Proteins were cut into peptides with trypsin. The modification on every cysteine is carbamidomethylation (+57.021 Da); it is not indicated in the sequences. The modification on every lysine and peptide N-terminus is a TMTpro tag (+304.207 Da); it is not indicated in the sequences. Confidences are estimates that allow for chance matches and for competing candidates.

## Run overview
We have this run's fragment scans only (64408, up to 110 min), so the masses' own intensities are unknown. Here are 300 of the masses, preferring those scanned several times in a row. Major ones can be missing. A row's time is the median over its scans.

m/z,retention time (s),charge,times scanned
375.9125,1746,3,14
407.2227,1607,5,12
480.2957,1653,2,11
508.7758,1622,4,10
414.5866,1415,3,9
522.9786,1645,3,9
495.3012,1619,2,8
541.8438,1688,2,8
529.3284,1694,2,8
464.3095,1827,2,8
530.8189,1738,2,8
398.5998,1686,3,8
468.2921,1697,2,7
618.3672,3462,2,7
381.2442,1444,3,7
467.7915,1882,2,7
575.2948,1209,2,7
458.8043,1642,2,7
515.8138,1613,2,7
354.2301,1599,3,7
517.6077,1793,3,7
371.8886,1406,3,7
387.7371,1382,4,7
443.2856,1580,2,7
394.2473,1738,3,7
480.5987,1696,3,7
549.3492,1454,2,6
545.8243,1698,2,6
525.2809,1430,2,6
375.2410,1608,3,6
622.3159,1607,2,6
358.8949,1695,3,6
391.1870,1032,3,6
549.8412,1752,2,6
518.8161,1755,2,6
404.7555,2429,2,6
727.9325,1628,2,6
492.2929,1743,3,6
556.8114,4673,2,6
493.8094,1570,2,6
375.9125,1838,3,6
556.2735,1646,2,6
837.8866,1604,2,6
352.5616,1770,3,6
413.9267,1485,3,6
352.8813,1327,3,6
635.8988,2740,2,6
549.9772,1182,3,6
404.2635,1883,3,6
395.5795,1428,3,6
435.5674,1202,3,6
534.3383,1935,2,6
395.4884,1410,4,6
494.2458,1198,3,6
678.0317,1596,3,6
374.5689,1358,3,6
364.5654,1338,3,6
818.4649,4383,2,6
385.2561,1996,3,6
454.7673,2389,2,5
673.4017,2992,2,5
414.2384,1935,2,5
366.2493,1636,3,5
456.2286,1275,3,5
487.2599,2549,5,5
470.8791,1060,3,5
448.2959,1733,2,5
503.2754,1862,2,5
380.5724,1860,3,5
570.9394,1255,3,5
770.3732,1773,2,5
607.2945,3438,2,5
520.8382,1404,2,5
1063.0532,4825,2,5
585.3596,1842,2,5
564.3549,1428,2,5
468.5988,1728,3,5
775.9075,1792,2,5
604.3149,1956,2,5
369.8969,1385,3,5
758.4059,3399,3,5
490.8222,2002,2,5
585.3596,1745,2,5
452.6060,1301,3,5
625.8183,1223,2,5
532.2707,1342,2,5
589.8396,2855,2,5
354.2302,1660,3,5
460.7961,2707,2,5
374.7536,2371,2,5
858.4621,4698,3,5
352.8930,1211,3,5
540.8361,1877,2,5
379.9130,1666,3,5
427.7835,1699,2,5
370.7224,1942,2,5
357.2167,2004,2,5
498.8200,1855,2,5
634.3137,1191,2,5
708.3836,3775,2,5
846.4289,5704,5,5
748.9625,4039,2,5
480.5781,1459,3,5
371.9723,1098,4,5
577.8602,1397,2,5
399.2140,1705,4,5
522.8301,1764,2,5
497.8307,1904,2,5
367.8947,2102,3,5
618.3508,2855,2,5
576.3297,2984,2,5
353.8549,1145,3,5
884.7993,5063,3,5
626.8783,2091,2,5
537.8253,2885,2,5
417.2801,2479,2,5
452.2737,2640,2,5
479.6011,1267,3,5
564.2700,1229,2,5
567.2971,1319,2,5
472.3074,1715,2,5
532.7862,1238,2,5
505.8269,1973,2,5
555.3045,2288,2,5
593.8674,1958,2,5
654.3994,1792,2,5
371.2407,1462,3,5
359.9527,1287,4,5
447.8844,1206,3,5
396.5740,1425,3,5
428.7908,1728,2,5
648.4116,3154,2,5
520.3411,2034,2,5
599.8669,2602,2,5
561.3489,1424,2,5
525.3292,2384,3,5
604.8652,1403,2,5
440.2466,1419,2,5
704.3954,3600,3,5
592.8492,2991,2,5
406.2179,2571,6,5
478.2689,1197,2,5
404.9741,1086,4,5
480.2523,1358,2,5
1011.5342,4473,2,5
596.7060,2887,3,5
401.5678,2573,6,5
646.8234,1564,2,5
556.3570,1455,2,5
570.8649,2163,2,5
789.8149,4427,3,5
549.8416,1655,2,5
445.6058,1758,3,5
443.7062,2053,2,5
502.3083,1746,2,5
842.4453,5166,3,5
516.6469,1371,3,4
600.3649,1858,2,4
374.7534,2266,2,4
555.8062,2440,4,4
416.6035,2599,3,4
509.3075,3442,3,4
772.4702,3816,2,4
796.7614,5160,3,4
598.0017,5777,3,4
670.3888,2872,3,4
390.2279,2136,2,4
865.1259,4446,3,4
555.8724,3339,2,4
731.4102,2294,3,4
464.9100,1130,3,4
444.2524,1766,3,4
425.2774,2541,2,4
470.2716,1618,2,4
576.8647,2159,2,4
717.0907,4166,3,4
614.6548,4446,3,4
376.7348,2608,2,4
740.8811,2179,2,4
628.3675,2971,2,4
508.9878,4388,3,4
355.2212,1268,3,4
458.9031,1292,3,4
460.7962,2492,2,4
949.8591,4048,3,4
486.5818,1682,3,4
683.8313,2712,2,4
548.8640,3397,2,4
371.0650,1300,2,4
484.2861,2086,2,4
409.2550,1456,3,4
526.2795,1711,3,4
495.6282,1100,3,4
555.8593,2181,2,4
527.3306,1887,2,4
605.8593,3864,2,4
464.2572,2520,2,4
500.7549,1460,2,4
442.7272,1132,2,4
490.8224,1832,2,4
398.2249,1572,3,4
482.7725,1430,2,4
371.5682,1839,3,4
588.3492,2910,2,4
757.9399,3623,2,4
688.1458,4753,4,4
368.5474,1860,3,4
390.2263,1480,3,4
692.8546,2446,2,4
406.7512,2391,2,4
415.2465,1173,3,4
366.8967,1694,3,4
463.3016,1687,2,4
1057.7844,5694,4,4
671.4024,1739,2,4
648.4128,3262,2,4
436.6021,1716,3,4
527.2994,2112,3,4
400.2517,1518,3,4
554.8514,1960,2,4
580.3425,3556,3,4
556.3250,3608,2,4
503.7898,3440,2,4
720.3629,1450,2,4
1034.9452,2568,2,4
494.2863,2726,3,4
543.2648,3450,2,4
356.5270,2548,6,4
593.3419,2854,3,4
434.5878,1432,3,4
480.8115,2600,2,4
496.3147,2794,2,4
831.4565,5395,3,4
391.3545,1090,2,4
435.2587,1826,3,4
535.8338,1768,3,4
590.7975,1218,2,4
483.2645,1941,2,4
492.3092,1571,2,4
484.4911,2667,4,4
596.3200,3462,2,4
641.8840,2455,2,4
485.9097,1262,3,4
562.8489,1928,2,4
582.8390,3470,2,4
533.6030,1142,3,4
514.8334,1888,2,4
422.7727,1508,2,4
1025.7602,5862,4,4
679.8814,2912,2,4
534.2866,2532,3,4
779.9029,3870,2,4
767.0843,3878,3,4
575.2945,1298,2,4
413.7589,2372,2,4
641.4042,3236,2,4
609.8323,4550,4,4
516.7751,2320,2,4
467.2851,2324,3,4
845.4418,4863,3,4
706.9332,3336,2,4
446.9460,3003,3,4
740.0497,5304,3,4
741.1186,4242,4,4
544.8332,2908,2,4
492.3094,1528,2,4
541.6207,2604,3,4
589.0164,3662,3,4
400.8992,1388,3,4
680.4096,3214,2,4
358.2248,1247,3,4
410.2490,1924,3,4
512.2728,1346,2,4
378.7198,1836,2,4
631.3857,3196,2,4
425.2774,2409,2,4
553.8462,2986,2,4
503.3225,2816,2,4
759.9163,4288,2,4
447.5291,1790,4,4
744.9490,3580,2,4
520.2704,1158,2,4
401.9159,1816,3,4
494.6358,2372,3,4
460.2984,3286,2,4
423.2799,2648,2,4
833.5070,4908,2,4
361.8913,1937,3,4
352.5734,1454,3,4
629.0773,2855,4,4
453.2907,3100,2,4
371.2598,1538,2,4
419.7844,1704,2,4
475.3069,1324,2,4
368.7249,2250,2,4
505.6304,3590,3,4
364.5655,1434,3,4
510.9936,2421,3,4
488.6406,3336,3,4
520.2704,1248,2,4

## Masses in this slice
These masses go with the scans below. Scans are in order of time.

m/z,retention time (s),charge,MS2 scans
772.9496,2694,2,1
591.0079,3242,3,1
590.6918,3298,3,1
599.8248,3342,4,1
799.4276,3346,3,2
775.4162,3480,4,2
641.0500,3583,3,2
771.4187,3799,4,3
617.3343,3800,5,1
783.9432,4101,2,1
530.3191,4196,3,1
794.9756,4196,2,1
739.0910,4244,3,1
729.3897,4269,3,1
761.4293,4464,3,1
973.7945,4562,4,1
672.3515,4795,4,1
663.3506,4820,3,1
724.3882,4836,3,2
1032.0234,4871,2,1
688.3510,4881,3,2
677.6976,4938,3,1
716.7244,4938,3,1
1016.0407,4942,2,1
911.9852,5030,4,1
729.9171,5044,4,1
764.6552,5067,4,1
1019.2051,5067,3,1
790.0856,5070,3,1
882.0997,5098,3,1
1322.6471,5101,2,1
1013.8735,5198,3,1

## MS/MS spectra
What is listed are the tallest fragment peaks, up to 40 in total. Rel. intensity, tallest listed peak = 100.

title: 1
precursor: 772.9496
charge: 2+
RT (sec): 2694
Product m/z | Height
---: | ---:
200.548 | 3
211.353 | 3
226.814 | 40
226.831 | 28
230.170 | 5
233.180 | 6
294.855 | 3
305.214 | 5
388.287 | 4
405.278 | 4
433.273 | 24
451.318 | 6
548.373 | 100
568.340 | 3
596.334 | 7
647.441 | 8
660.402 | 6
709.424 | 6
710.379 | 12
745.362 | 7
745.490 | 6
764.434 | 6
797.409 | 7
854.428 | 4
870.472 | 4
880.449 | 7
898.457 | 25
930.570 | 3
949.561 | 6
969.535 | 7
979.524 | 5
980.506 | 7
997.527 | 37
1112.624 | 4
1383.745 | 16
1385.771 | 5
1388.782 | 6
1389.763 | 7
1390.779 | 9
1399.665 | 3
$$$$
Best candidate: QYNSTVPK
Confidence: 99%
Alternatives: -
Peak identities: [(451.318, "y1"), (548.373, "y2"), (647.441, "y3"), (949.561, "y6"), (1112.624, "y7"), (433.273, "b1"), (596.334, "b2"), (710.379, "b3"), (797.409, "b4"), (898.457, "b5"), (997.527, "b6"), (880.449, "b5-H2O"), (979.524, "b6-H2O"), (980.506, "b6-NH3"), (405.278, "a1"), (568.340, "a2"), (969.535, "a6"), (764.434, "precursor-NH3^2"), (305.214, "whole tag")]

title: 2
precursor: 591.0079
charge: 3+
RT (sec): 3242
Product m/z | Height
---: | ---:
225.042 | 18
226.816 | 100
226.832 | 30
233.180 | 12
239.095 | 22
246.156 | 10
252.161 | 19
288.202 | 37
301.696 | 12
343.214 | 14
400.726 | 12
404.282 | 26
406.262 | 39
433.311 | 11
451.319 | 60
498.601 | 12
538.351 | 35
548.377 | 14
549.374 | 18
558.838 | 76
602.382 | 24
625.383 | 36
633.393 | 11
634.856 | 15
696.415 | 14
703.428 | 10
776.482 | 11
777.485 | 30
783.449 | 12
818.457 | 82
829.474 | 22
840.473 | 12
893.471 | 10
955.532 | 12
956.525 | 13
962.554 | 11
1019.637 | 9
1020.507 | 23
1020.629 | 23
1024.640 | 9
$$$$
Best candidate: TPVTDIGSASSK
Confidence: 99%
Alternatives: -
Peak identities: [(451.319, "y1"), (538.351, "y2"), (625.383, "y3"), (696.415, "y4"), (783.449, "y5"), (840.473, "y6"), (634.856, "y10^2"), (406.262, "b1"), (602.382, "b3"), (703.428, "b4"), (818.457, "b5"), (433.311, "y1-H2O")]

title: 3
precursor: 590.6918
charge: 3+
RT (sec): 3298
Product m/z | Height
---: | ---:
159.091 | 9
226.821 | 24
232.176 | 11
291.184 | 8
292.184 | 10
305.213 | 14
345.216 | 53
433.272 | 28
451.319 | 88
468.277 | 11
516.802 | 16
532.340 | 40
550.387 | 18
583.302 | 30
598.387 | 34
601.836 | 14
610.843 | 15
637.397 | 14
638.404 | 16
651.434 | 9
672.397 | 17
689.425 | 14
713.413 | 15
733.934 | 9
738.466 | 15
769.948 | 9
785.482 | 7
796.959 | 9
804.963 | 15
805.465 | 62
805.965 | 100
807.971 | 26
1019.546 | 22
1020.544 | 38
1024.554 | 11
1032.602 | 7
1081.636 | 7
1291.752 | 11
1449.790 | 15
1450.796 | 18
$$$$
Best candidate: RLDITESTVK
Confidence: 99%
Alternatives: -
Peak identities: [(451.319, "y1"), (550.387, "y2"), (651.434, "y3"), (738.466, "y4"), (1081.636, "y7"), (689.425, "b3"), (345.216, "b3^2"), (1032.602, "b6"), (516.802, "b6^2"), (610.843, "b8^2"), (672.397, "b3-NH3"), (785.482, "b4-NH3"), (601.836, "b8-H2O^2"), (305.213, "whole tag")]

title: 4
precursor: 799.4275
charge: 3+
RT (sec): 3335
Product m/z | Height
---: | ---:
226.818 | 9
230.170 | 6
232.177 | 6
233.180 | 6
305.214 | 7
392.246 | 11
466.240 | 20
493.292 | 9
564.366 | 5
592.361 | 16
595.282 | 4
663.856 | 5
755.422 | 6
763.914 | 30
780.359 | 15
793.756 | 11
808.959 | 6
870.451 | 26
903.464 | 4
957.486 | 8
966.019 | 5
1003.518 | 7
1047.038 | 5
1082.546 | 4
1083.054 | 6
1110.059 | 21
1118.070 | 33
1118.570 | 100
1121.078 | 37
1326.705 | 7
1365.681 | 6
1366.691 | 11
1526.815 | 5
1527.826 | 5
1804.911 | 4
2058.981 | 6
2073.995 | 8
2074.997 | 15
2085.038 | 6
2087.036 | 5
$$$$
Best candidate: STVYDSINKGQEGSFR
Confidence: 99%
Alternatives: -
Peak identities: [(466.240, "y4"), (595.282, "y5"), (780.359, "y7"), (1326.705, "y9"), (663.856, "y9^2"), (1526.815, "y11"), (763.914, "y11^2"), (1804.911, "y13"), (392.246, "b1"), (493.292, "b2"), (592.361, "b3"), (755.422, "b4"), (870.451, "b5"), (957.486, "b6"), (808.959, "b9^2"), (966.019, "b12^2"), (564.366, "a3"), (793.756, "precursor-NH3^3"), (305.214, "whole tag"), (1527.826, "y11 M+1")]

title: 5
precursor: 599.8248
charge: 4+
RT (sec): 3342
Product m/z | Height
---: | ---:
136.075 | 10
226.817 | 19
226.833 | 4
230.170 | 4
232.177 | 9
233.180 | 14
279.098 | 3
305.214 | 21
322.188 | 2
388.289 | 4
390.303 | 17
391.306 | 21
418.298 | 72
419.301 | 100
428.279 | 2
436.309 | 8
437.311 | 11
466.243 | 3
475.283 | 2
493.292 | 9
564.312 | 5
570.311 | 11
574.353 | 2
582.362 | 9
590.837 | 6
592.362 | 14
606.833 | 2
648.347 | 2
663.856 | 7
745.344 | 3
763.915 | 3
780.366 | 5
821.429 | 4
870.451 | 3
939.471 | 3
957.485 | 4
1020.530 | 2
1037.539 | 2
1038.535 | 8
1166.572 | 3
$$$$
The same neutral mass as scan 4, at another charge and at about the same time. Shared peaks include that scan's b2, b3, b5, b6, y4, y7, y9^2 and y11^2.
Best candidate: STVYDSINKGQEGSFR
Confidence: 99%
Alternatives: -
Peak identities: [(322.188, "y2"), (466.243, "y4"), (780.366, "y7"), (606.833, "y8^2"), (663.856, "y9^2"), (763.915, "y11^2"), (821.429, "y12^2"), (493.292, "b2"), (592.362, "b3"), (870.451, "b5"), (957.485, "b6"), (475.283, "b2-H2O"), (574.353, "b3-H2O"), (939.471, "b6-H2O"), (136.075, "Imm-Y"), (305.214, "whole tag")]

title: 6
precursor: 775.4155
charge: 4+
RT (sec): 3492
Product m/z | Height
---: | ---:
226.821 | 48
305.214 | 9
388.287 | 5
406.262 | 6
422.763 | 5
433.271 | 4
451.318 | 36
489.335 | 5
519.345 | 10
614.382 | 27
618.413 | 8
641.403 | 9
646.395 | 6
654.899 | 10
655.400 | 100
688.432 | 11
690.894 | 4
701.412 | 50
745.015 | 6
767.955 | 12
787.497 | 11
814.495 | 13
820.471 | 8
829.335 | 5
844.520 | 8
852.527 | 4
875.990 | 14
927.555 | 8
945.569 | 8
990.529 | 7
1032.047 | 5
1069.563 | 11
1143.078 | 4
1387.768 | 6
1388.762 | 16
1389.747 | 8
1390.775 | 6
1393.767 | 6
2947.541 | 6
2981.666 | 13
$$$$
Best candidate: TIVSDGKPQTDNDTGM[+15.9949]ISYK
Confidence: 99%
Alternatives: -
Peak identities: [(451.318, "y1"), (614.382, "y2"), (701.412, "y3"), (814.495, "y4"), (406.262, "b1"), (519.345, "b2"), (618.413, "b3"), (820.471, "b5"), (655.400, "b7^2"), (767.955, "b9^2"), (875.990, "b11^2"), (990.529, "b13^2"), (1069.563, "b15^2"), (1143.078, "b16^2"), (646.395, "b7-H2O^2"), (1032.047, "b14-H2O^2"), (305.214, "whole tag")]

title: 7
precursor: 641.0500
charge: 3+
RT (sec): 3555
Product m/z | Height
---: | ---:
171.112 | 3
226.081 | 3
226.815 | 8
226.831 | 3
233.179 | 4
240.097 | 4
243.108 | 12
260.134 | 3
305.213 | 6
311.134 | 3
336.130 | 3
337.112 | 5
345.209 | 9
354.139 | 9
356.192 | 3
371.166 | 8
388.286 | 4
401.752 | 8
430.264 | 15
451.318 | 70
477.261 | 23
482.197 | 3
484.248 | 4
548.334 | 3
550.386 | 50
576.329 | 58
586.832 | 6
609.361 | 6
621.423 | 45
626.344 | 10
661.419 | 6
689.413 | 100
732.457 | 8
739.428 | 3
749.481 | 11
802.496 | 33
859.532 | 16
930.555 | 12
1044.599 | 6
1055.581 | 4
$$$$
Best candidate: GDVIIGANQQAVK
Confidence: 99%
Alternatives: -
Peak identities: [(451.318, "y1"), (550.386, "y2"), (621.423, "y3"), (749.481, "y4"), (477.261, "b2"), (576.329, "b3"), (689.413, "b4"), (802.496, "b5"), (930.555, "b7"), (1044.599, "b8"), (732.457, "y4-NH3"), (548.334, "a3"), (661.419, "a4"), (171.112, "internal IG"), (243.108, "internal NQ"), (356.192, "internal IGAN"), (371.166, "internal NQQ"), (305.213, "whole tag")]

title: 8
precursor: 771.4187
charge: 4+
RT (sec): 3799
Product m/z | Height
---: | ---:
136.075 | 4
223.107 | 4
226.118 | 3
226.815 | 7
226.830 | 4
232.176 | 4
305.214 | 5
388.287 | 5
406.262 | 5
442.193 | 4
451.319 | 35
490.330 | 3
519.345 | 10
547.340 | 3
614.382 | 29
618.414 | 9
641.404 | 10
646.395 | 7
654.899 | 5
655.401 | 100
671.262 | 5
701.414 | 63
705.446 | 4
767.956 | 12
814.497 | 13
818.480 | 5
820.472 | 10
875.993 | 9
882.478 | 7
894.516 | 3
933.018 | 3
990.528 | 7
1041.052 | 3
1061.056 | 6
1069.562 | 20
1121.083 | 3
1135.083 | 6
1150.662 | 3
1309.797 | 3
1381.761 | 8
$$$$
Compared with scan 6, this peptide measures about 15.99 Da lighter. The peaks in common include that scan's b9^2, b11^2, b13^2, b15^2, y1, y2, y3 and y4. Moved by the same mass, divided by the ion's charge: scan 6's b16^2 to 1135.083.
Best candidate: TIVSDGKPQTDNDTGMISYK
Confidence: 99%
Alternatives: -
Peak identities: [(451.319, "y1"), (614.382, "y2"), (701.414, "y3"), (814.497, "y4"), (406.262, "b1"), (519.345, "b2"), (618.414, "b3"), (705.446, "b4"), (820.472, "b5"), (1309.797, "b7"), (655.401, "b7^2"), (767.956, "b9^2"), (818.480, "b10^2"), (875.993, "b11^2"), (933.018, "b12^2"), (990.528, "b13^2"), (1041.052, "b14^2"), (1069.562, "b15^2"), (1135.083, "b16^2"), (646.395, "b7-H2O^2"), (1061.056, "b15-NH3^2"), (226.118, "internal PQ"), (442.193, "internal PQTD"), (490.330, "internal GK"), (671.262, "internal PQTDND"), (136.075, "Imm-Y"), (305.214, "whole tag")]

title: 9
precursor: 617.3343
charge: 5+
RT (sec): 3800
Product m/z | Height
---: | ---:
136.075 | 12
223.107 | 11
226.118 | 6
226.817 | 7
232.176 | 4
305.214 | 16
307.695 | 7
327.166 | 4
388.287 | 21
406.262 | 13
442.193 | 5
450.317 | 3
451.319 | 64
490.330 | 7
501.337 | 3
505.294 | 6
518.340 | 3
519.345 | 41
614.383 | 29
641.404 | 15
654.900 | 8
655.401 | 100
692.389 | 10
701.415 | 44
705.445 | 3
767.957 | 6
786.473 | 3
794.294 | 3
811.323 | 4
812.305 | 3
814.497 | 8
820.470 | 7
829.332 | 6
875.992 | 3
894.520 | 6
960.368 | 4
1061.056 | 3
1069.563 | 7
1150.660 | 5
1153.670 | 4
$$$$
The same neutral mass as scan 8, in a different charge state and at about the same time. The peaks in common include that scan's b7^2, b9^2, b11^2, b15^2, y1, y2, y3 and y4.
Best candidate: TIVSDGKPQTDNDTGMISYK
Confidence: 99%
Alternatives: -
Peak identities: [(451.319, "y1"), (614.383, "y2"), (307.695, "y2^2"), (701.415, "y3"), (814.497, "y4"), (406.262, "b1"), (519.345, "b2"), (705.445, "b4"), (820.470, "b5"), (655.401, "b7^2"), (767.957, "b9^2"), (875.992, "b11^2"), (1069.563, "b15^2"), (501.337, "b2-H2O"), (1061.056, "b15-NH3^2"), (226.118, "internal PQ"), (327.166, "internal PQT"), (442.193, "internal PQTD"), (490.330, "internal GK"), (692.389, "internal SDGK"), (136.075, "Imm-Y"), (305.214, "whole tag")]

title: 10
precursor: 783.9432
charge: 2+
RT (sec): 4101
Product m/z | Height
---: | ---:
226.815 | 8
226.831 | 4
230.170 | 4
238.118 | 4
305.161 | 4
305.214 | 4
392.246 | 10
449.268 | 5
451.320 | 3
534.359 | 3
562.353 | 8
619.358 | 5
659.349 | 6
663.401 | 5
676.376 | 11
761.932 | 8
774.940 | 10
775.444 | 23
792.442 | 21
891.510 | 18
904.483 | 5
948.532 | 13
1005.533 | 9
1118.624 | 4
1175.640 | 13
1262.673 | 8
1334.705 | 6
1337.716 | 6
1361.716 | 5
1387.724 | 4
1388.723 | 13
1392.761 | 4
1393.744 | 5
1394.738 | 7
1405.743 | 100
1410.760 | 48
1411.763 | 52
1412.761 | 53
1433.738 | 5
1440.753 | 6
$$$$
Best candidate: SGLTEVGPTVFR
Confidence: 99%
Alternatives: -
Peak identities: [(619.358, "y5"), (676.376, "y6"), (775.444, "y7"), (904.483, "y8"), (1005.533, "y9"), (1118.624, "y10"), (1175.640, "y11"), (392.246, "b1"), (449.268, "b2"), (562.353, "b3"), (663.401, "b4"), (792.442, "b5"), (891.510, "b6"), (948.532, "b7"), (1392.761, "b11"), (305.161, "y2-NH3"), (659.349, "y6-NH3"), (534.359, "a3"), (774.940, "precursor-H2O^2"), (305.214, "whole tag")]

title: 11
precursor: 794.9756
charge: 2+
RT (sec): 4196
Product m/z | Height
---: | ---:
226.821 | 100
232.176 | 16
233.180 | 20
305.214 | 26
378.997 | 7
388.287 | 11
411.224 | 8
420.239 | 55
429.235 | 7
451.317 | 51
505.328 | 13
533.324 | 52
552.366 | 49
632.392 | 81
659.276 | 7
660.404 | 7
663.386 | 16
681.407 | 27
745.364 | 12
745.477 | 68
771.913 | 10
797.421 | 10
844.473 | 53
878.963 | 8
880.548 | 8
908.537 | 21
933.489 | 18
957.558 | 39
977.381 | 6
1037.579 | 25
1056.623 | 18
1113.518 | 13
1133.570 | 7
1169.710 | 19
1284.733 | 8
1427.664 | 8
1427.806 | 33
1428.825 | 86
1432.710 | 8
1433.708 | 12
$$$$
Best candidate: DLVLYETK
Confidence: 99%
Alternatives: -
Peak identities: [(451.317, "y1"), (552.366, "y2"), (681.407, "y3"), (844.473, "y4"), (957.558, "y5"), (1056.623, "y6"), (1169.710, "y7"), (420.239, "b1"), (533.324, "b2"), (632.392, "b3"), (745.477, "b4"), (908.537, "b5"), (1037.579, "b6"), (505.328, "a2"), (880.548, "a5"), (305.214, "whole tag")]

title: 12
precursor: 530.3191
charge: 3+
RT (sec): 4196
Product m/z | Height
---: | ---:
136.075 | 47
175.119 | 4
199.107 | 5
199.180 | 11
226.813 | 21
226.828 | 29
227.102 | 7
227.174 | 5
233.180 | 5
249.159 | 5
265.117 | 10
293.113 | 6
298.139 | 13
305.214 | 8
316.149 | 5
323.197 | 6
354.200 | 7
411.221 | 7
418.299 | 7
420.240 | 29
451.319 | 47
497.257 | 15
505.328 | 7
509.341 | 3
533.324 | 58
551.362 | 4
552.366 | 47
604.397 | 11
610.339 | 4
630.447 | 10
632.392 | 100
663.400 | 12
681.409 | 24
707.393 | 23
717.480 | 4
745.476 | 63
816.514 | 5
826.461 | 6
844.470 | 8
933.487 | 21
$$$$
Same neutral mass as scan 11, at another charge and at about the same time. Shared peaks include scan 11's b1, b2, b3, b4, y1, y2, y3 and y4.
Best candidate: DLVLYETK
Confidence: 99%
Alternatives: -
Peak identities: [(451.319, "y1"), (552.366, "y2"), (681.409, "y3"), (844.470, "y4"), (420.240, "b1"), (533.324, "b2"), (632.392, "b3"), (745.476, "b4"), (663.400, "y3-H2O"), (826.461, "y4-H2O"), (505.328, "a2"), (604.397, "a3"), (717.480, "a4"), (265.117, "internal YE-CO"), (293.113, "internal YE"), (136.075, "Imm-Y"), (305.214, "whole tag")]

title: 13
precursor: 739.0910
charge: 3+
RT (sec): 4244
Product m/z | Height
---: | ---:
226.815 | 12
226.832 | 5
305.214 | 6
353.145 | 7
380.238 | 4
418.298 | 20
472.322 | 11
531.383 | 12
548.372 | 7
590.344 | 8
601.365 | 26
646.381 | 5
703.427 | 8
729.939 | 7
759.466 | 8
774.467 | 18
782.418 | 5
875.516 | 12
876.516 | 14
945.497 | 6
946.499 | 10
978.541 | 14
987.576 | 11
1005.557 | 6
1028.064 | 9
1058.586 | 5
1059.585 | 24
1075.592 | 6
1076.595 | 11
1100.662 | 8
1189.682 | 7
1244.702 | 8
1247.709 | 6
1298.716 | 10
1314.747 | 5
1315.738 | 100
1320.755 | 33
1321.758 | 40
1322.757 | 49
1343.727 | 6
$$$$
Best candidate: NNILVELHPVDESK
Confidence: 90%
Alternatives: -
Peak identities: [(782.418, "y4"), (978.541, "y6"), (646.381, "b3"), (759.466, "b4"), (987.576, "b6"), (1100.662, "b7"), (305.214, "whole tag")]

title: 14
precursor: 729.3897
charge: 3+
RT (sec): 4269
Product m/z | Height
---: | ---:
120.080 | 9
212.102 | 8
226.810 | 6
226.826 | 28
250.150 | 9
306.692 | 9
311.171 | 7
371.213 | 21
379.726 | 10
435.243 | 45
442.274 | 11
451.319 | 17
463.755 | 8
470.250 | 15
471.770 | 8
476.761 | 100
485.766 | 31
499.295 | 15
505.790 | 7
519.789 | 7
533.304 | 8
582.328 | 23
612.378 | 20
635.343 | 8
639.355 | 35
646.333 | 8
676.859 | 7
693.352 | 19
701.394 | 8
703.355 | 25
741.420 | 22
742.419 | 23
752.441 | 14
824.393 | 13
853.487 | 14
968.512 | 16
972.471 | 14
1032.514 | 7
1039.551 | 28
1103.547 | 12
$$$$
Best candidate: HGLEQTIADTLGPGGIM[+15.9949]R
Confidence: 98%
Alternatives: -
Peak identities: [(435.243, "y3"), (646.333, "y6"), (703.355, "y7"), (1032.514, "y10"), (1103.547, "y11"), (442.274, "b1"), (499.295, "b2"), (250.150, "b2^2"), (612.378, "b3"), (306.692, "b3^2"), (741.420, "b4"), (371.213, "b4^2"), (485.766, "b6^2"), (635.343, "b9^2"), (639.355, "y7-CH4SO"), (752.441, "y8-CH4SO"), (853.487, "y9-CH4SO"), (968.512, "y10-CH4SO"), (1039.551, "y11-CH4SO"), (476.761, "b6-H2O^2"), (533.304, "b7-H2O^2"), (676.859, "b10-H2O^2"), (212.102, "internal GPG")]

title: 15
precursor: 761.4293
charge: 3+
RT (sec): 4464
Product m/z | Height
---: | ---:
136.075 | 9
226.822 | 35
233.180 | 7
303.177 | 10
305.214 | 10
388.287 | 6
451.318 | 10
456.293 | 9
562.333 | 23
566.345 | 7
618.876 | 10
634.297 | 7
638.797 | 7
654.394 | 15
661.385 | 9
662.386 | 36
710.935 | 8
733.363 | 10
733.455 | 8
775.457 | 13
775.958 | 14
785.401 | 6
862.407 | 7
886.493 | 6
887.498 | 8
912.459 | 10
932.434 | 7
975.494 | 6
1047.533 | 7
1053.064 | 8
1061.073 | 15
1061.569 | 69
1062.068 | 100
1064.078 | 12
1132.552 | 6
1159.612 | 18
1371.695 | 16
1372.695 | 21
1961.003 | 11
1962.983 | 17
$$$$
Best candidate: SSKPDLAIEVAMEAGR
Confidence: 99%
Alternatives: -
Peak identities: [(303.177, "y3"), (634.297, "y6"), (733.363, "y7"), (862.407, "y8"), (975.494, "y9"), (1159.612, "y11"), (1371.695, "y13"), (456.293, "b3^2"), (562.333, "b5^2"), (618.876, "b6^2"), (654.394, "b7^2"), (710.935, "b8^2"), (775.457, "b9^2"), (305.214, "whole tag"), (775.958, "b9^2 M+1"), (1372.695, "y13 M+1")]

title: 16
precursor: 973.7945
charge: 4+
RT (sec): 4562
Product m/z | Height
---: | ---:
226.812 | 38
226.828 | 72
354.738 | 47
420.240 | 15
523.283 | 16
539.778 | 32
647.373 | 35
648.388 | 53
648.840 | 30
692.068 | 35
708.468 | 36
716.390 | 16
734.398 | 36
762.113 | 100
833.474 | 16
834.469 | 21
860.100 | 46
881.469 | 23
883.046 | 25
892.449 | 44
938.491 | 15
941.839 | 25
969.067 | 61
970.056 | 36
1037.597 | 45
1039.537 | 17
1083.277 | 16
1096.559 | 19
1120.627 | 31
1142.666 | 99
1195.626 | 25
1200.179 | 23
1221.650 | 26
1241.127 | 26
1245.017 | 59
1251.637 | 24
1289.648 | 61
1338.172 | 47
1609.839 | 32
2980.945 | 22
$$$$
Best candidate: DNISFGTGVTVVDPLHGDIVKPAQDTRK
Confidence: 90%
Alternatives: -
Peak identities: [(708.468, "y3"), (354.738, "y3^2"), (420.240, "b1"), (647.373, "b3"), (734.398, "b4"), (881.469, "b5"), (938.491, "b6"), (1039.537, "b7"), (1096.559, "b8"), (1195.626, "b9"), (1609.839, "b13"), (716.390, "b4-H2O")]

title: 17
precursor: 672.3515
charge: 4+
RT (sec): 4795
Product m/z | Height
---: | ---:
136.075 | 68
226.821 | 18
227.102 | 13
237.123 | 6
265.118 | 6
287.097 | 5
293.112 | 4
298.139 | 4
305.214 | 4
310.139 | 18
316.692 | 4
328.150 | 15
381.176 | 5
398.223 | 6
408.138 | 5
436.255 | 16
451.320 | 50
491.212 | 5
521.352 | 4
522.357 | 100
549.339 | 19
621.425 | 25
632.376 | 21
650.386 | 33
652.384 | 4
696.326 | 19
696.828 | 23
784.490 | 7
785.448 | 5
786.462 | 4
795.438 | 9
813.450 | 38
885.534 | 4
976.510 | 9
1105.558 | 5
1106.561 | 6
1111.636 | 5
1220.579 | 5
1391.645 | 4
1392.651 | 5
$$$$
Best candidate: MITYYEDNGIAPETYVAK
Confidence: 99%
Alternatives: -
Peak identities: [(451.320, "y1"), (522.357, "y2"), (621.425, "y3"), (784.490, "y4"), (885.534, "y5"), (1111.636, "y7"), (436.255, "b1"), (549.339, "b2"), (650.386, "b3"), (813.450, "b4"), (976.510, "b5"), (1105.558, "b6"), (1220.579, "b7"), (1391.645, "b9"), (632.376, "b3-H2O"), (795.438, "b4-H2O"), (227.102, "internal PE"), (237.123, "internal TY-CO"), (265.118, "internal TY"), (287.097, "internal DNG"), (293.112, "internal YE"), (298.139, "internal APE"), (310.139, "internal PET-H2O"), (328.150, "internal PET"), (408.138, "internal YED"), (491.212, "internal PETY"), (136.075, "Imm-Y"), (305.214, "whole tag"), (1106.561, "b6 M+1"), (1392.651, "b9 M+1")]

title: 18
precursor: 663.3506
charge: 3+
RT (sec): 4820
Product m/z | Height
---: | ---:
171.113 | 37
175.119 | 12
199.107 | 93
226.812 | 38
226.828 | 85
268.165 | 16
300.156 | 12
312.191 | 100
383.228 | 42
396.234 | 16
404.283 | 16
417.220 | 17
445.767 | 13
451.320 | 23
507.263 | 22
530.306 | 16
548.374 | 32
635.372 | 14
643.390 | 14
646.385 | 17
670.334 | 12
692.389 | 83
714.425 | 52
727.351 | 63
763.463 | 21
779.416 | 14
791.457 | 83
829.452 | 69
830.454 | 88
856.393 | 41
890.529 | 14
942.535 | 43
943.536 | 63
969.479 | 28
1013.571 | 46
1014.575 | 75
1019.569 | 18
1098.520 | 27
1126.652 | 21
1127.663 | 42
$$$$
Best candidate: VSSGGVVELEGYFNAR
Confidence: 99%
Alternatives: -
Peak identities: [(175.119, "y1"), (507.263, "y4"), (670.334, "y5"), (727.351, "y6"), (856.393, "y7"), (969.479, "y8"), (1098.520, "y9"), (404.283, "b1"), (635.372, "b4"), (692.389, "b5"), (791.457, "b6"), (890.529, "b7"), (1019.569, "b8"), (763.463, "a6"), (300.156, "internal LEG")]

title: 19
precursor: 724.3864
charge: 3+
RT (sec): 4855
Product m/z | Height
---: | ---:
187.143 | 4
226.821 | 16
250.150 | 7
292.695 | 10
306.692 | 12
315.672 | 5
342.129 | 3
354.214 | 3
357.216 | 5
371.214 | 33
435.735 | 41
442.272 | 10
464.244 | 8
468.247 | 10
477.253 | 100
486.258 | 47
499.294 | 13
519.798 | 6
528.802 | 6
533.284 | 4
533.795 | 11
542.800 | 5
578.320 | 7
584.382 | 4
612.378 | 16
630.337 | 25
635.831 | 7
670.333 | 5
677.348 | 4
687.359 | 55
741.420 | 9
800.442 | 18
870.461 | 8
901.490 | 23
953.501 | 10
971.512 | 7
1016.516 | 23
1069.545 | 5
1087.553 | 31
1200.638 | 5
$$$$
Against scan 14, this peptide measures about 15.01 Da lighter. The peaks in common include that scan's b1, b2, b2^2, b3, b3^2, b4 and b4^2.
Best candidate: HGLEQ[+0.9840]TIADTLGPGGIMR
Confidence: 99%
Alternatives: -
Peak identities: [(533.284, "y5"), (630.337, "y6"), (315.672, "y6^2"), (687.359, "y7"), (800.442, "y8"), (901.490, "y9"), (1016.516, "y10"), (1087.553, "y11"), (1200.638, "y12"), (442.272, "b1"), (499.294, "b2"), (250.150, "b2^2"), (612.378, "b3"), (306.692, "b3^2"), (741.420, "b4"), (371.214, "b4^2"), (870.461, "b5"), (435.735, "b5^2"), (971.512, "b6"), (486.258, "b6^2"), (542.800, "b7^2"), (578.320, "b8^2"), (635.831, "b9^2"), (670.333, "y7-NH3"), (1069.545, "y11-H2O"), (953.501, "b6-H2O"), (477.253, "b6-H2O^2"), (533.795, "b7-H2O^2"), (677.348, "b10-H2O^2"), (584.382, "a3")]

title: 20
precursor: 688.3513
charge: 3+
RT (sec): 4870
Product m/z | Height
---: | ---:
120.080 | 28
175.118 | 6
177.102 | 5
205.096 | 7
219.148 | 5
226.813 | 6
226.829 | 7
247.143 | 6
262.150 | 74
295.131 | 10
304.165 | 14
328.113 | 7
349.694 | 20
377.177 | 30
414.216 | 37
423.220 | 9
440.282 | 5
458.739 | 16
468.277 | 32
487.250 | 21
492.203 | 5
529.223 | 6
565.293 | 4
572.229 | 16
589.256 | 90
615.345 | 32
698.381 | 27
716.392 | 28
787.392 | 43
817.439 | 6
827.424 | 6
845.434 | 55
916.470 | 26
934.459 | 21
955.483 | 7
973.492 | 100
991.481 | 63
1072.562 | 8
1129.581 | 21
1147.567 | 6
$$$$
Best candidate: YFTEAGVGFVVPDDSR
Confidence: 99%
Alternatives: -
Peak identities: [(175.118, "y1"), (262.150, "y2"), (377.177, "y3"), (492.203, "y4"), (589.256, "y5"), (295.131, "y5^2"), (787.392, "y7"), (934.459, "y8"), (991.481, "y9"), (1147.567, "y11"), (468.277, "b1"), (615.345, "b2"), (716.392, "b3"), (845.434, "b4"), (916.470, "b5"), (973.492, "b6"), (1072.562, "b7"), (1129.581, "b8"), (572.229, "y5-NH3"), (698.381, "b3-H2O"), (827.424, "b4-H2O"), (955.483, "b6-H2O"), (440.282, "a1"), (817.439, "a4"), (177.102, "internal GF-CO"), (205.096, "internal GF"), (219.148, "internal FV-CO"), (247.143, "internal FV"), (304.165, "internal VGF"), (328.113, "internal PDD"), (120.080, "Imm-F")]

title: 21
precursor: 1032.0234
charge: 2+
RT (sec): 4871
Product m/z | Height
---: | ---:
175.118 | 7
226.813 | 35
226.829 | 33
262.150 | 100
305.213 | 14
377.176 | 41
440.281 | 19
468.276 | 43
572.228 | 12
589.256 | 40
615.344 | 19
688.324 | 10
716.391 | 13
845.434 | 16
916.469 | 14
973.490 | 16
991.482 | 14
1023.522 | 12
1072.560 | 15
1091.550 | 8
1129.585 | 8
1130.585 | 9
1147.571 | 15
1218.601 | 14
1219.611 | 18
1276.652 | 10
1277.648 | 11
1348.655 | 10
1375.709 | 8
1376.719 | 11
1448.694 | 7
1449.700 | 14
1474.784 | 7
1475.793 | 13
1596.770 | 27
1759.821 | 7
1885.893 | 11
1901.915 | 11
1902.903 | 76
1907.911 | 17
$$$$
Same neutral mass as scan 20, at another charge and at about the same time. Shared peaks include that scan's b7, b8, y1, y2, y3, y5, y9 and y11.
Best candidate: YFTEAGVGFVVPDDSR
Confidence: 99%
Alternatives: -
Peak identities: [(175.118, "y1"), (262.150, "y2"), (377.176, "y3"), (589.256, "y5"), (688.324, "y6"), (991.482, "y9"), (1147.571, "y11"), (1218.601, "y12"), (1448.694, "y14"), (468.276, "b1"), (615.344, "b2"), (716.391, "b3"), (845.434, "b4"), (916.469, "b5"), (973.490, "b6"), (1072.560, "b7"), (1129.585, "b8"), (1276.652, "b9"), (1375.709, "b10"), (1474.784, "b11"), (572.228, "y5-NH3"), (440.281, "a1"), (305.213, "whole tag"), (1130.585, "b8 M+1"), (1219.611, "y12 M+1"), (1277.648, "b9 M+1"), (1376.719, "b10 M+1"), (1475.793, "b11 M+1")]

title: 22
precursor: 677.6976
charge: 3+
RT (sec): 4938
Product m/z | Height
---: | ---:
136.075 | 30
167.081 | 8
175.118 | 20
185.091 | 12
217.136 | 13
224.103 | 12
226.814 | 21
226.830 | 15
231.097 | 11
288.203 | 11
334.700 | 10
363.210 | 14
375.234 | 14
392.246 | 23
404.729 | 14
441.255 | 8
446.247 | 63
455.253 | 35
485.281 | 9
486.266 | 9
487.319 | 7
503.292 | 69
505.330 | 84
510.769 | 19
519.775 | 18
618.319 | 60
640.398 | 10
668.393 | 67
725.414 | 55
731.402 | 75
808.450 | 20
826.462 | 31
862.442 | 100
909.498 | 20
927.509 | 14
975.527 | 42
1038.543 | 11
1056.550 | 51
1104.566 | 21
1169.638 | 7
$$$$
Best candidate: SLYGTTEIMLDQSIR
Confidence: 99%
Alternatives: -
Peak identities: [(175.118, "y1"), (288.203, "y2"), (375.234, "y3"), (503.292, "y4"), (618.319, "y5"), (731.402, "y6"), (862.442, "y7"), (975.527, "y8"), (1104.566, "y9"), (392.246, "b1"), (505.330, "b2"), (668.393, "b3"), (725.414, "b4"), (826.462, "b5"), (927.509, "b6"), (1056.550, "b7"), (1169.638, "b8"), (485.281, "y4-H2O"), (486.266, "y4-NH3"), (487.319, "b2-H2O"), (808.450, "b5-H2O"), (909.498, "b6-H2O"), (1038.543, "b7-H2O"), (640.398, "a3"), (231.097, "internal TE"), (136.075, "Imm-Y")]

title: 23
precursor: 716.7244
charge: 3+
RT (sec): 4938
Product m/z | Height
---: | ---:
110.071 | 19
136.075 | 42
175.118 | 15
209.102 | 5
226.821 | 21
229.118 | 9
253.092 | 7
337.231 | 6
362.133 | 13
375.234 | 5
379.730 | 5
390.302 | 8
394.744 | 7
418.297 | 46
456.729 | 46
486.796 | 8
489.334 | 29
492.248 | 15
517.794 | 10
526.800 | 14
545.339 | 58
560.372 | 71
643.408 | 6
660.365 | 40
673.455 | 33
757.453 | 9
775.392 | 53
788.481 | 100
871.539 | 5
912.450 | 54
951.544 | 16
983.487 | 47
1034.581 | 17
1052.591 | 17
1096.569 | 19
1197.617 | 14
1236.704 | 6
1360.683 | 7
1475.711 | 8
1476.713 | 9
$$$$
Best candidate: IAAIDYTLAHDDGISLR
Confidence: 99%
Alternatives: -
Peak identities: [(175.118, "y1"), (375.234, "y3"), (545.339, "y5"), (660.365, "y6"), (775.392, "y7"), (912.450, "y8"), (456.729, "y8^2"), (983.487, "y9"), (492.248, "y9^2"), (1096.569, "y10"), (1197.617, "y11"), (1360.683, "y12"), (1475.711, "y13"), (418.297, "b1"), (489.334, "b2"), (560.372, "b3"), (673.455, "b4"), (788.481, "b5"), (951.544, "b6"), (1052.591, "b7"), (1236.704, "b9"), (1034.581, "b7-H2O"), (390.302, "a1"), (209.102, "internal AH"), (229.118, "internal ID"), (253.092, "internal HD"), (110.071, "Imm-H"), (136.075, "Imm-Y"), (1476.713, "y13 M+1")]

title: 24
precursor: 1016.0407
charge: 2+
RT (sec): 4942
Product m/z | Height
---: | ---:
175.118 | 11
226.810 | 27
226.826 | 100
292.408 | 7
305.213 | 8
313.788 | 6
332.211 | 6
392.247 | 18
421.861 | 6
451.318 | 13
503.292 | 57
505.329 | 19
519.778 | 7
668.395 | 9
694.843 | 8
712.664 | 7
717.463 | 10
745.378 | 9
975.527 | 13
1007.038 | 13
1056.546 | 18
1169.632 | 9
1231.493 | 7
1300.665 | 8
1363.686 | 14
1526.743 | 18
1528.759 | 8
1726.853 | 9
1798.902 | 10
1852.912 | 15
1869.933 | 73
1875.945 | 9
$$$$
Same neutral mass as scan 22, at another charge and at about the same time. Recurring here: scan 22's b1, b2, b3, b7, b8, y1, y4 and y8.
Best candidate: SLYGTTEIMLDQSIR
Confidence: 99%
Alternatives: -
Peak identities: [(175.118, "y1"), (503.292, "y4"), (975.527, "y8"), (1363.686, "y12"), (1526.743, "y13"), (392.247, "b1"), (505.329, "b2"), (668.395, "b3"), (1056.546, "b7"), (1169.632, "b8"), (1300.665, "b9"), (1726.853, "b13-NH3"), (1007.038, "precursor-H2O^2"), (305.213, "whole tag")]

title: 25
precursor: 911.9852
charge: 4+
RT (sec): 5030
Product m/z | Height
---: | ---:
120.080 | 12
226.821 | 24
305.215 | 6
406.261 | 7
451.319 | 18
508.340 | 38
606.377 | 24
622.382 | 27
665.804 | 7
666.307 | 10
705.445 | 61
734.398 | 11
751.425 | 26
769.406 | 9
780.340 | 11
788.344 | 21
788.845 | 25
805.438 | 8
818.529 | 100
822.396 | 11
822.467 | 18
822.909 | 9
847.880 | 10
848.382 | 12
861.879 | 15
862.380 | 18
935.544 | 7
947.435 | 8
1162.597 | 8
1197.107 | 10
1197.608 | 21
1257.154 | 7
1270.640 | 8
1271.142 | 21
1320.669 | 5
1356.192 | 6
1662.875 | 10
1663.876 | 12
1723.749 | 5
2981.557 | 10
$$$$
Best candidate: TTVVIPPQNDIDLHANDMNFVAIAENGK
Confidence: 90%
Alternatives: -
Peak identities: [(451.319, "y1"), (508.340, "y2"), (622.382, "y3"), (751.425, "y4"), (822.467, "y5"), (935.544, "y6"), (406.261, "b1"), (606.377, "b3"), (705.445, "b4"), (818.529, "b5"), (1197.107, "b19^2"), (1270.640, "b20^2"), (734.398, "y4-NH3"), (805.438, "y5-NH3"), (120.080, "Imm-F"), (305.215, "whole tag"), (1197.608, "b19^2 M+1"), (1271.142, "b20^2 M+1")]

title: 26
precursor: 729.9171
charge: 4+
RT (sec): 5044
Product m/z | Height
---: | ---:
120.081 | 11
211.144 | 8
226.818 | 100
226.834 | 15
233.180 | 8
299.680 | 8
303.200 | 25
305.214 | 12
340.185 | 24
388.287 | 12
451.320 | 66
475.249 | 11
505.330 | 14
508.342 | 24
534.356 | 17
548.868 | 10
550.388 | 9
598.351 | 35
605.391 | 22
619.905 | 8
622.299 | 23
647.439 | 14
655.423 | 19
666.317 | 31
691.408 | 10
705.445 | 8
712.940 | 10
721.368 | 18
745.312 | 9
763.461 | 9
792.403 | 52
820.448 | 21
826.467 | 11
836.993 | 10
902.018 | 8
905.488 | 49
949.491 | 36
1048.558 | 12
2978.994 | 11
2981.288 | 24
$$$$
Best candidate: SDDVALPLEFTDAAANKVK
Confidence: 99%
Alternatives: -
Peak identities: [(451.320, "y1"), (550.388, "y2"), (548.868, "y4^2"), (619.905, "y6^2"), (655.423, "y7^2"), (712.940, "y8^2"), (763.461, "y9^2"), (836.993, "y10^2"), (622.299, "b3"), (721.368, "b4"), (792.403, "b5"), (905.488, "b6"), (340.185, "internal PLE"), (120.081, "Imm-F"), (305.214, "whole tag")]
Probably mixed in: TVWEEVSGGLDIM[+15.9949]K, 3+, precursor 730.06. Ions: b2 505.330, y2 598.351, b3 691.408, b4 820.448, y4 826.467, b5 949.491, b6 1048.558

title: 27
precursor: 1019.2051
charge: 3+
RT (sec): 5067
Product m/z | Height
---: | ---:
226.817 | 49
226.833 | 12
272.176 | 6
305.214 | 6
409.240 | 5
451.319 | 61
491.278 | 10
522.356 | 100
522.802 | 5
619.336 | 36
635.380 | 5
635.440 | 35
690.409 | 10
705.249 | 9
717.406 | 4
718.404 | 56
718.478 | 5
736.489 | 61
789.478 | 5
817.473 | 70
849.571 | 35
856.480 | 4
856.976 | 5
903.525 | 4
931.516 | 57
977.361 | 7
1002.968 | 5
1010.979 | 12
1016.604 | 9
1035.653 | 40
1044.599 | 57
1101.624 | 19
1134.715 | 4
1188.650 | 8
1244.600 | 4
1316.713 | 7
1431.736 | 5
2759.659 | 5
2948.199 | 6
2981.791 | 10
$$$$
Best candidate: GEQVVNIGSQDM[+15.9949]NDNVWLTLAK
Confidence: 99%
Alternatives: -
Peak identities: [(451.319, "y1"), (522.356, "y2"), (635.440, "y3"), (736.489, "y4"), (849.571, "y5"), (1035.653, "y6"), (1134.715, "y7"), (491.278, "b2"), (619.336, "b3"), (718.404, "b4"), (817.473, "b5"), (931.516, "b6"), (1044.599, "b7"), (1101.624, "b8"), (1188.650, "b9"), (1316.713, "b10"), (1431.736, "b11"), (718.478, "y4-H2O"), (690.409, "a4"), (789.478, "a5"), (903.525, "a6"), (1016.604, "a7"), (305.214, "whole tag")]

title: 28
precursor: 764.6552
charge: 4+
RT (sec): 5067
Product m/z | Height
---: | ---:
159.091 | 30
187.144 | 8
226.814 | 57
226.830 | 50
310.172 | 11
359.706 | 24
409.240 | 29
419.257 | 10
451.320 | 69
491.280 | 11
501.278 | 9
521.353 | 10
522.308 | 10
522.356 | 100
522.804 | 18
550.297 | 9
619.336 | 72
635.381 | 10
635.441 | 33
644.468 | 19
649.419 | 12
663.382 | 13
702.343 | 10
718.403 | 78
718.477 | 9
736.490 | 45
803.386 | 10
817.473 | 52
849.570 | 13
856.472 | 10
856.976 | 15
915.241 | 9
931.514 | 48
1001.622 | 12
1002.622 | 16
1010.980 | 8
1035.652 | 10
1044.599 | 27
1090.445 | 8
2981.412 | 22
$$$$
Same neutral mass as scan 27, at another charge and at about the same time. Recurring here: scan 27's b6, b7, y1, y2, y3, y4, y5 and y6.
Best candidate: GEQVVNIGSQDM[+15.9949]NDNVWLTLAK
Confidence: 99%
Alternatives: -
Peak identities: [(451.320, "y1"), (522.356, "y2"), (635.441, "y3"), (736.490, "y4"), (849.570, "y5"), (1035.652, "y6"), (491.280, "b2"), (619.336, "b3"), (718.403, "b4"), (817.473, "b5"), (931.514, "b6"), (1044.599, "b7"), (718.477, "y4-H2O"), (159.091, "Imm-W")]

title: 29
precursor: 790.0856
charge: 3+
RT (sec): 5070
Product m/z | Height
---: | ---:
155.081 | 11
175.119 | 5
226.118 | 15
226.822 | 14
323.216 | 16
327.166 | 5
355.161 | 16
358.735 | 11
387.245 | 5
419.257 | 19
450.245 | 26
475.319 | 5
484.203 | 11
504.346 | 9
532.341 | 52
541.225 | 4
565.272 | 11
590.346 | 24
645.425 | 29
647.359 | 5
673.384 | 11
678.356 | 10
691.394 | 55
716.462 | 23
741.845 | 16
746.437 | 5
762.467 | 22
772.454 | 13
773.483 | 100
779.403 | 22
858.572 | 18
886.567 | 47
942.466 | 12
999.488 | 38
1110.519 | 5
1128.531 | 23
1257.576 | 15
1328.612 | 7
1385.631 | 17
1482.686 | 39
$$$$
Best candidate: NIIAGLPGAEEGYTLDQFR
Confidence: 99%
Alternatives: -
Peak identities: [(175.119, "y1"), (450.245, "y3"), (565.272, "y4"), (678.356, "y5"), (779.403, "y6"), (942.466, "y7"), (999.488, "y8"), (1128.531, "y9"), (1257.576, "y10"), (1328.612, "y11"), (1385.631, "y12"), (1482.686, "y13"), (741.845, "y13^2"), (419.257, "b1"), (532.341, "b2"), (645.425, "b3"), (716.462, "b4"), (773.483, "b5"), (886.567, "b6"), (1110.519, "y9-H2O"), (504.346, "a2"), (858.572, "a6"), (155.081, "internal PG"), (226.118, "internal PGA"), (355.161, "internal PGAE"), (484.203, "internal PGAEE"), (541.225, "internal PGAEEG")]

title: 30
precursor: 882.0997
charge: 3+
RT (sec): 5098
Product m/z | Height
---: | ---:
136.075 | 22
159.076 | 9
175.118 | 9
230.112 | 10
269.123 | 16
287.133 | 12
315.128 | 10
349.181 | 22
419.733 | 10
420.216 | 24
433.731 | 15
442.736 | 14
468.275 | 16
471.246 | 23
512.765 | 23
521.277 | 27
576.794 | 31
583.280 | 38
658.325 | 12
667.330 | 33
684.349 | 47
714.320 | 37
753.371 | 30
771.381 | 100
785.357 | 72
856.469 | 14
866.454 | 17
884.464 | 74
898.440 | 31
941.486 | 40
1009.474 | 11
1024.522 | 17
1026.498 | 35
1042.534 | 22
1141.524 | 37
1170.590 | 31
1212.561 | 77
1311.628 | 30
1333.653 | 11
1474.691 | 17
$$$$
Best candidate: YTDSIGTQYVADQLAMYASSR
Confidence: 99%
Alternatives: -
Peak identities: [(175.118, "y1"), (349.181, "y3"), (420.216, "y4"), (583.280, "y5"), (714.320, "y6"), (785.357, "y7"), (898.440, "y8"), (1026.498, "y9"), (1141.524, "y10"), (1212.561, "y11"), (1311.628, "y12"), (1474.691, "y13"), (468.275, "b1"), (684.349, "b3"), (771.381, "b4"), (884.464, "b5"), (941.486, "b6"), (1042.534, "b7"), (1170.590, "b8"), (1333.653, "b9"), (1009.474, "y9-NH3"), (753.371, "b4-H2O"), (866.454, "b5-H2O"), (1024.522, "b7-H2O"), (856.469, "a5"), (159.076, "internal GT"), (230.112, "internal TQ"), (269.123, "internal GTQ-H2O"), (287.133, "internal GTQ"), (315.128, "internal ADQ"), (136.075, "Imm-Y")]

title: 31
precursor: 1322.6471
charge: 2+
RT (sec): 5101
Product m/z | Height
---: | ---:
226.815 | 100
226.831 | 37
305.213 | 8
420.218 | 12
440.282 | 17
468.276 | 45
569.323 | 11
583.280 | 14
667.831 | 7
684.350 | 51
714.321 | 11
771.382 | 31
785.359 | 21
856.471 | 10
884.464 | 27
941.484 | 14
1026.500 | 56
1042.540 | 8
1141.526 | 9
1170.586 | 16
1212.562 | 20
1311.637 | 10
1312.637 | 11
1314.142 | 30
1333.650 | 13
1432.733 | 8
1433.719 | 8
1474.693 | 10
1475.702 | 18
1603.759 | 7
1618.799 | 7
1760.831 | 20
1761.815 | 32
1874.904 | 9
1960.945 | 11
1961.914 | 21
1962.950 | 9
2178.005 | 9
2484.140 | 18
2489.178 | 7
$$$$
The same neutral mass as scan 30, at another charge and at about the same time. Shared peaks include scan 30's y5, y6, y7, y9, y10, y11, y12 and y13.
Best candidate: YTDSIGTQYVADQLAMYASSR
Confidence: 99%
Alternatives: -
Peak identities: [(420.218, "y4"), (583.280, "y5"), (714.321, "y6"), (785.359, "y7"), (1026.500, "y9"), (1141.526, "y10"), (1212.562, "y11"), (1311.637, "y12"), (1474.693, "y13"), (1760.831, "y16"), (1960.945, "y18"), (468.276, "b1"), (569.323, "b2"), (684.350, "b3"), (771.382, "b4"), (884.464, "b5"), (941.484, "b6"), (1042.540, "b7"), (1170.586, "b8"), (1333.650, "b9"), (1432.733, "b10"), (1618.799, "b12"), (440.282, "a1"), (856.471, "a5"), (305.213, "whole tag"), (1312.637, "y12 M+1"), (1475.702, "y13 M+1")]

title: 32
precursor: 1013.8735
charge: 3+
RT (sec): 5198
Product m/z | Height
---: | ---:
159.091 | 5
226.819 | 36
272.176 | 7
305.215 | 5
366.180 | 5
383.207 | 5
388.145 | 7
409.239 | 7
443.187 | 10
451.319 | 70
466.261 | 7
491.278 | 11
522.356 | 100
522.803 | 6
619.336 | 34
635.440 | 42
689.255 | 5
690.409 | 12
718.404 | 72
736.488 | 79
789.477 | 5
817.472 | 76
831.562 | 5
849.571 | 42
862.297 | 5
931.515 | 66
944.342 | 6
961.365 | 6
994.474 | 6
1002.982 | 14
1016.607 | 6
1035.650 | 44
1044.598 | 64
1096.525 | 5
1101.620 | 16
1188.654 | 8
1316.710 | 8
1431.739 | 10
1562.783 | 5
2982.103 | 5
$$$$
Against scan 28, this peptide measures about 15.99 Da lighter. Recurring here: that scan's b6, b7, y1, y2, y3, y4, y5 and y6.
Best candidate: GEQVVNIGSQDMNDNVWLTLAK
Confidence: 99%
Alternatives: -
Peak identities: [(451.319, "y1"), (522.356, "y2"), (635.440, "y3"), (736.488, "y4"), (849.571, "y5"), (1035.650, "y6"), (491.278, "b2"), (619.336, "b3"), (718.404, "b4"), (817.472, "b5"), (931.515, "b6"), (1044.598, "b7"), (1101.620, "b8"), (1188.654, "b9"), (1316.710, "b10"), (1431.739, "b11"), (1562.783, "b12"), (831.562, "y5-H2O"), (690.409, "a4"), (789.477, "a5"), (1016.607, "a7"), (388.145, "internal GSQD"), (443.187, "internal NDNV"), (159.091, "Imm-W"), (305.215, "whole tag")]

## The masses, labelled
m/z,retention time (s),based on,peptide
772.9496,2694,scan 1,QYNSTVPK
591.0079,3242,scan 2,TPVTDIGSASSK
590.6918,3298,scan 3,RLDITESTVK
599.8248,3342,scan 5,STVYDSINKGQEGSFR
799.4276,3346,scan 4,STVYDSINKGQEGSFR
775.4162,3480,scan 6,TIVSDGKPQTDNDTGM[+15.9949]ISYK
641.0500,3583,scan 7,GDVIIGANQQAVK
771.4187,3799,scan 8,TIVSDGKPQTDNDTGMISYK
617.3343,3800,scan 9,TIVSDGKPQTDNDTGMISYK
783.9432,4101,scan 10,SGLTEVGPTVFR
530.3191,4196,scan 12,DLVLYETK
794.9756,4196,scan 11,DLVLYETK
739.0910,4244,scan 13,NNILVELHPVDESK
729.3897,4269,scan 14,HGLEQTIADTLGPGGIM[+15.9949]R
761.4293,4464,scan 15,SSKPDLAIEVAMEAGR
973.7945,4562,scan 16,DNISFGTGVTVVDPLHGDIVKPAQDTRK
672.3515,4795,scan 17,MITYYEDNGIAPETYVAK
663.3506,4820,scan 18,VSSGGVVELEGYFNAR
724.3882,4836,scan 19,HGLEQ[+0.9840]TIADTLGPGGIMR
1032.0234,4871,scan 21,YFTEAGVGFVVPDDSR
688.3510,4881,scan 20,YFTEAGVGFVVPDDSR
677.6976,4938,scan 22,SLYGTTEIMLDQSIR
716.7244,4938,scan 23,IAAIDYTLAHDDGISLR
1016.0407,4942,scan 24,SLYGTTEIMLDQSIR
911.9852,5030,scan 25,TTVVIPPQNDIDLHANDMNFVAIAENGK
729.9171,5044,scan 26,SDDVALPLEFTDAAANKVK
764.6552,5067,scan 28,GEQVVNIGSQDM[+15.9949]NDNVWLTLAK
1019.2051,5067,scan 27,GEQVVNIGSQDM[+15.9949]NDNVWLTLAK
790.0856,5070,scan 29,NIIAGLPGAEEGYTLDQFR
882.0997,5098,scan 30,YTDSIGTQYVADQLAMYASSR
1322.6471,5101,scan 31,YTDSIGTQYVADQLAMYASSR
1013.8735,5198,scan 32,GEQVVNIGSQDMNDNVWLTLAK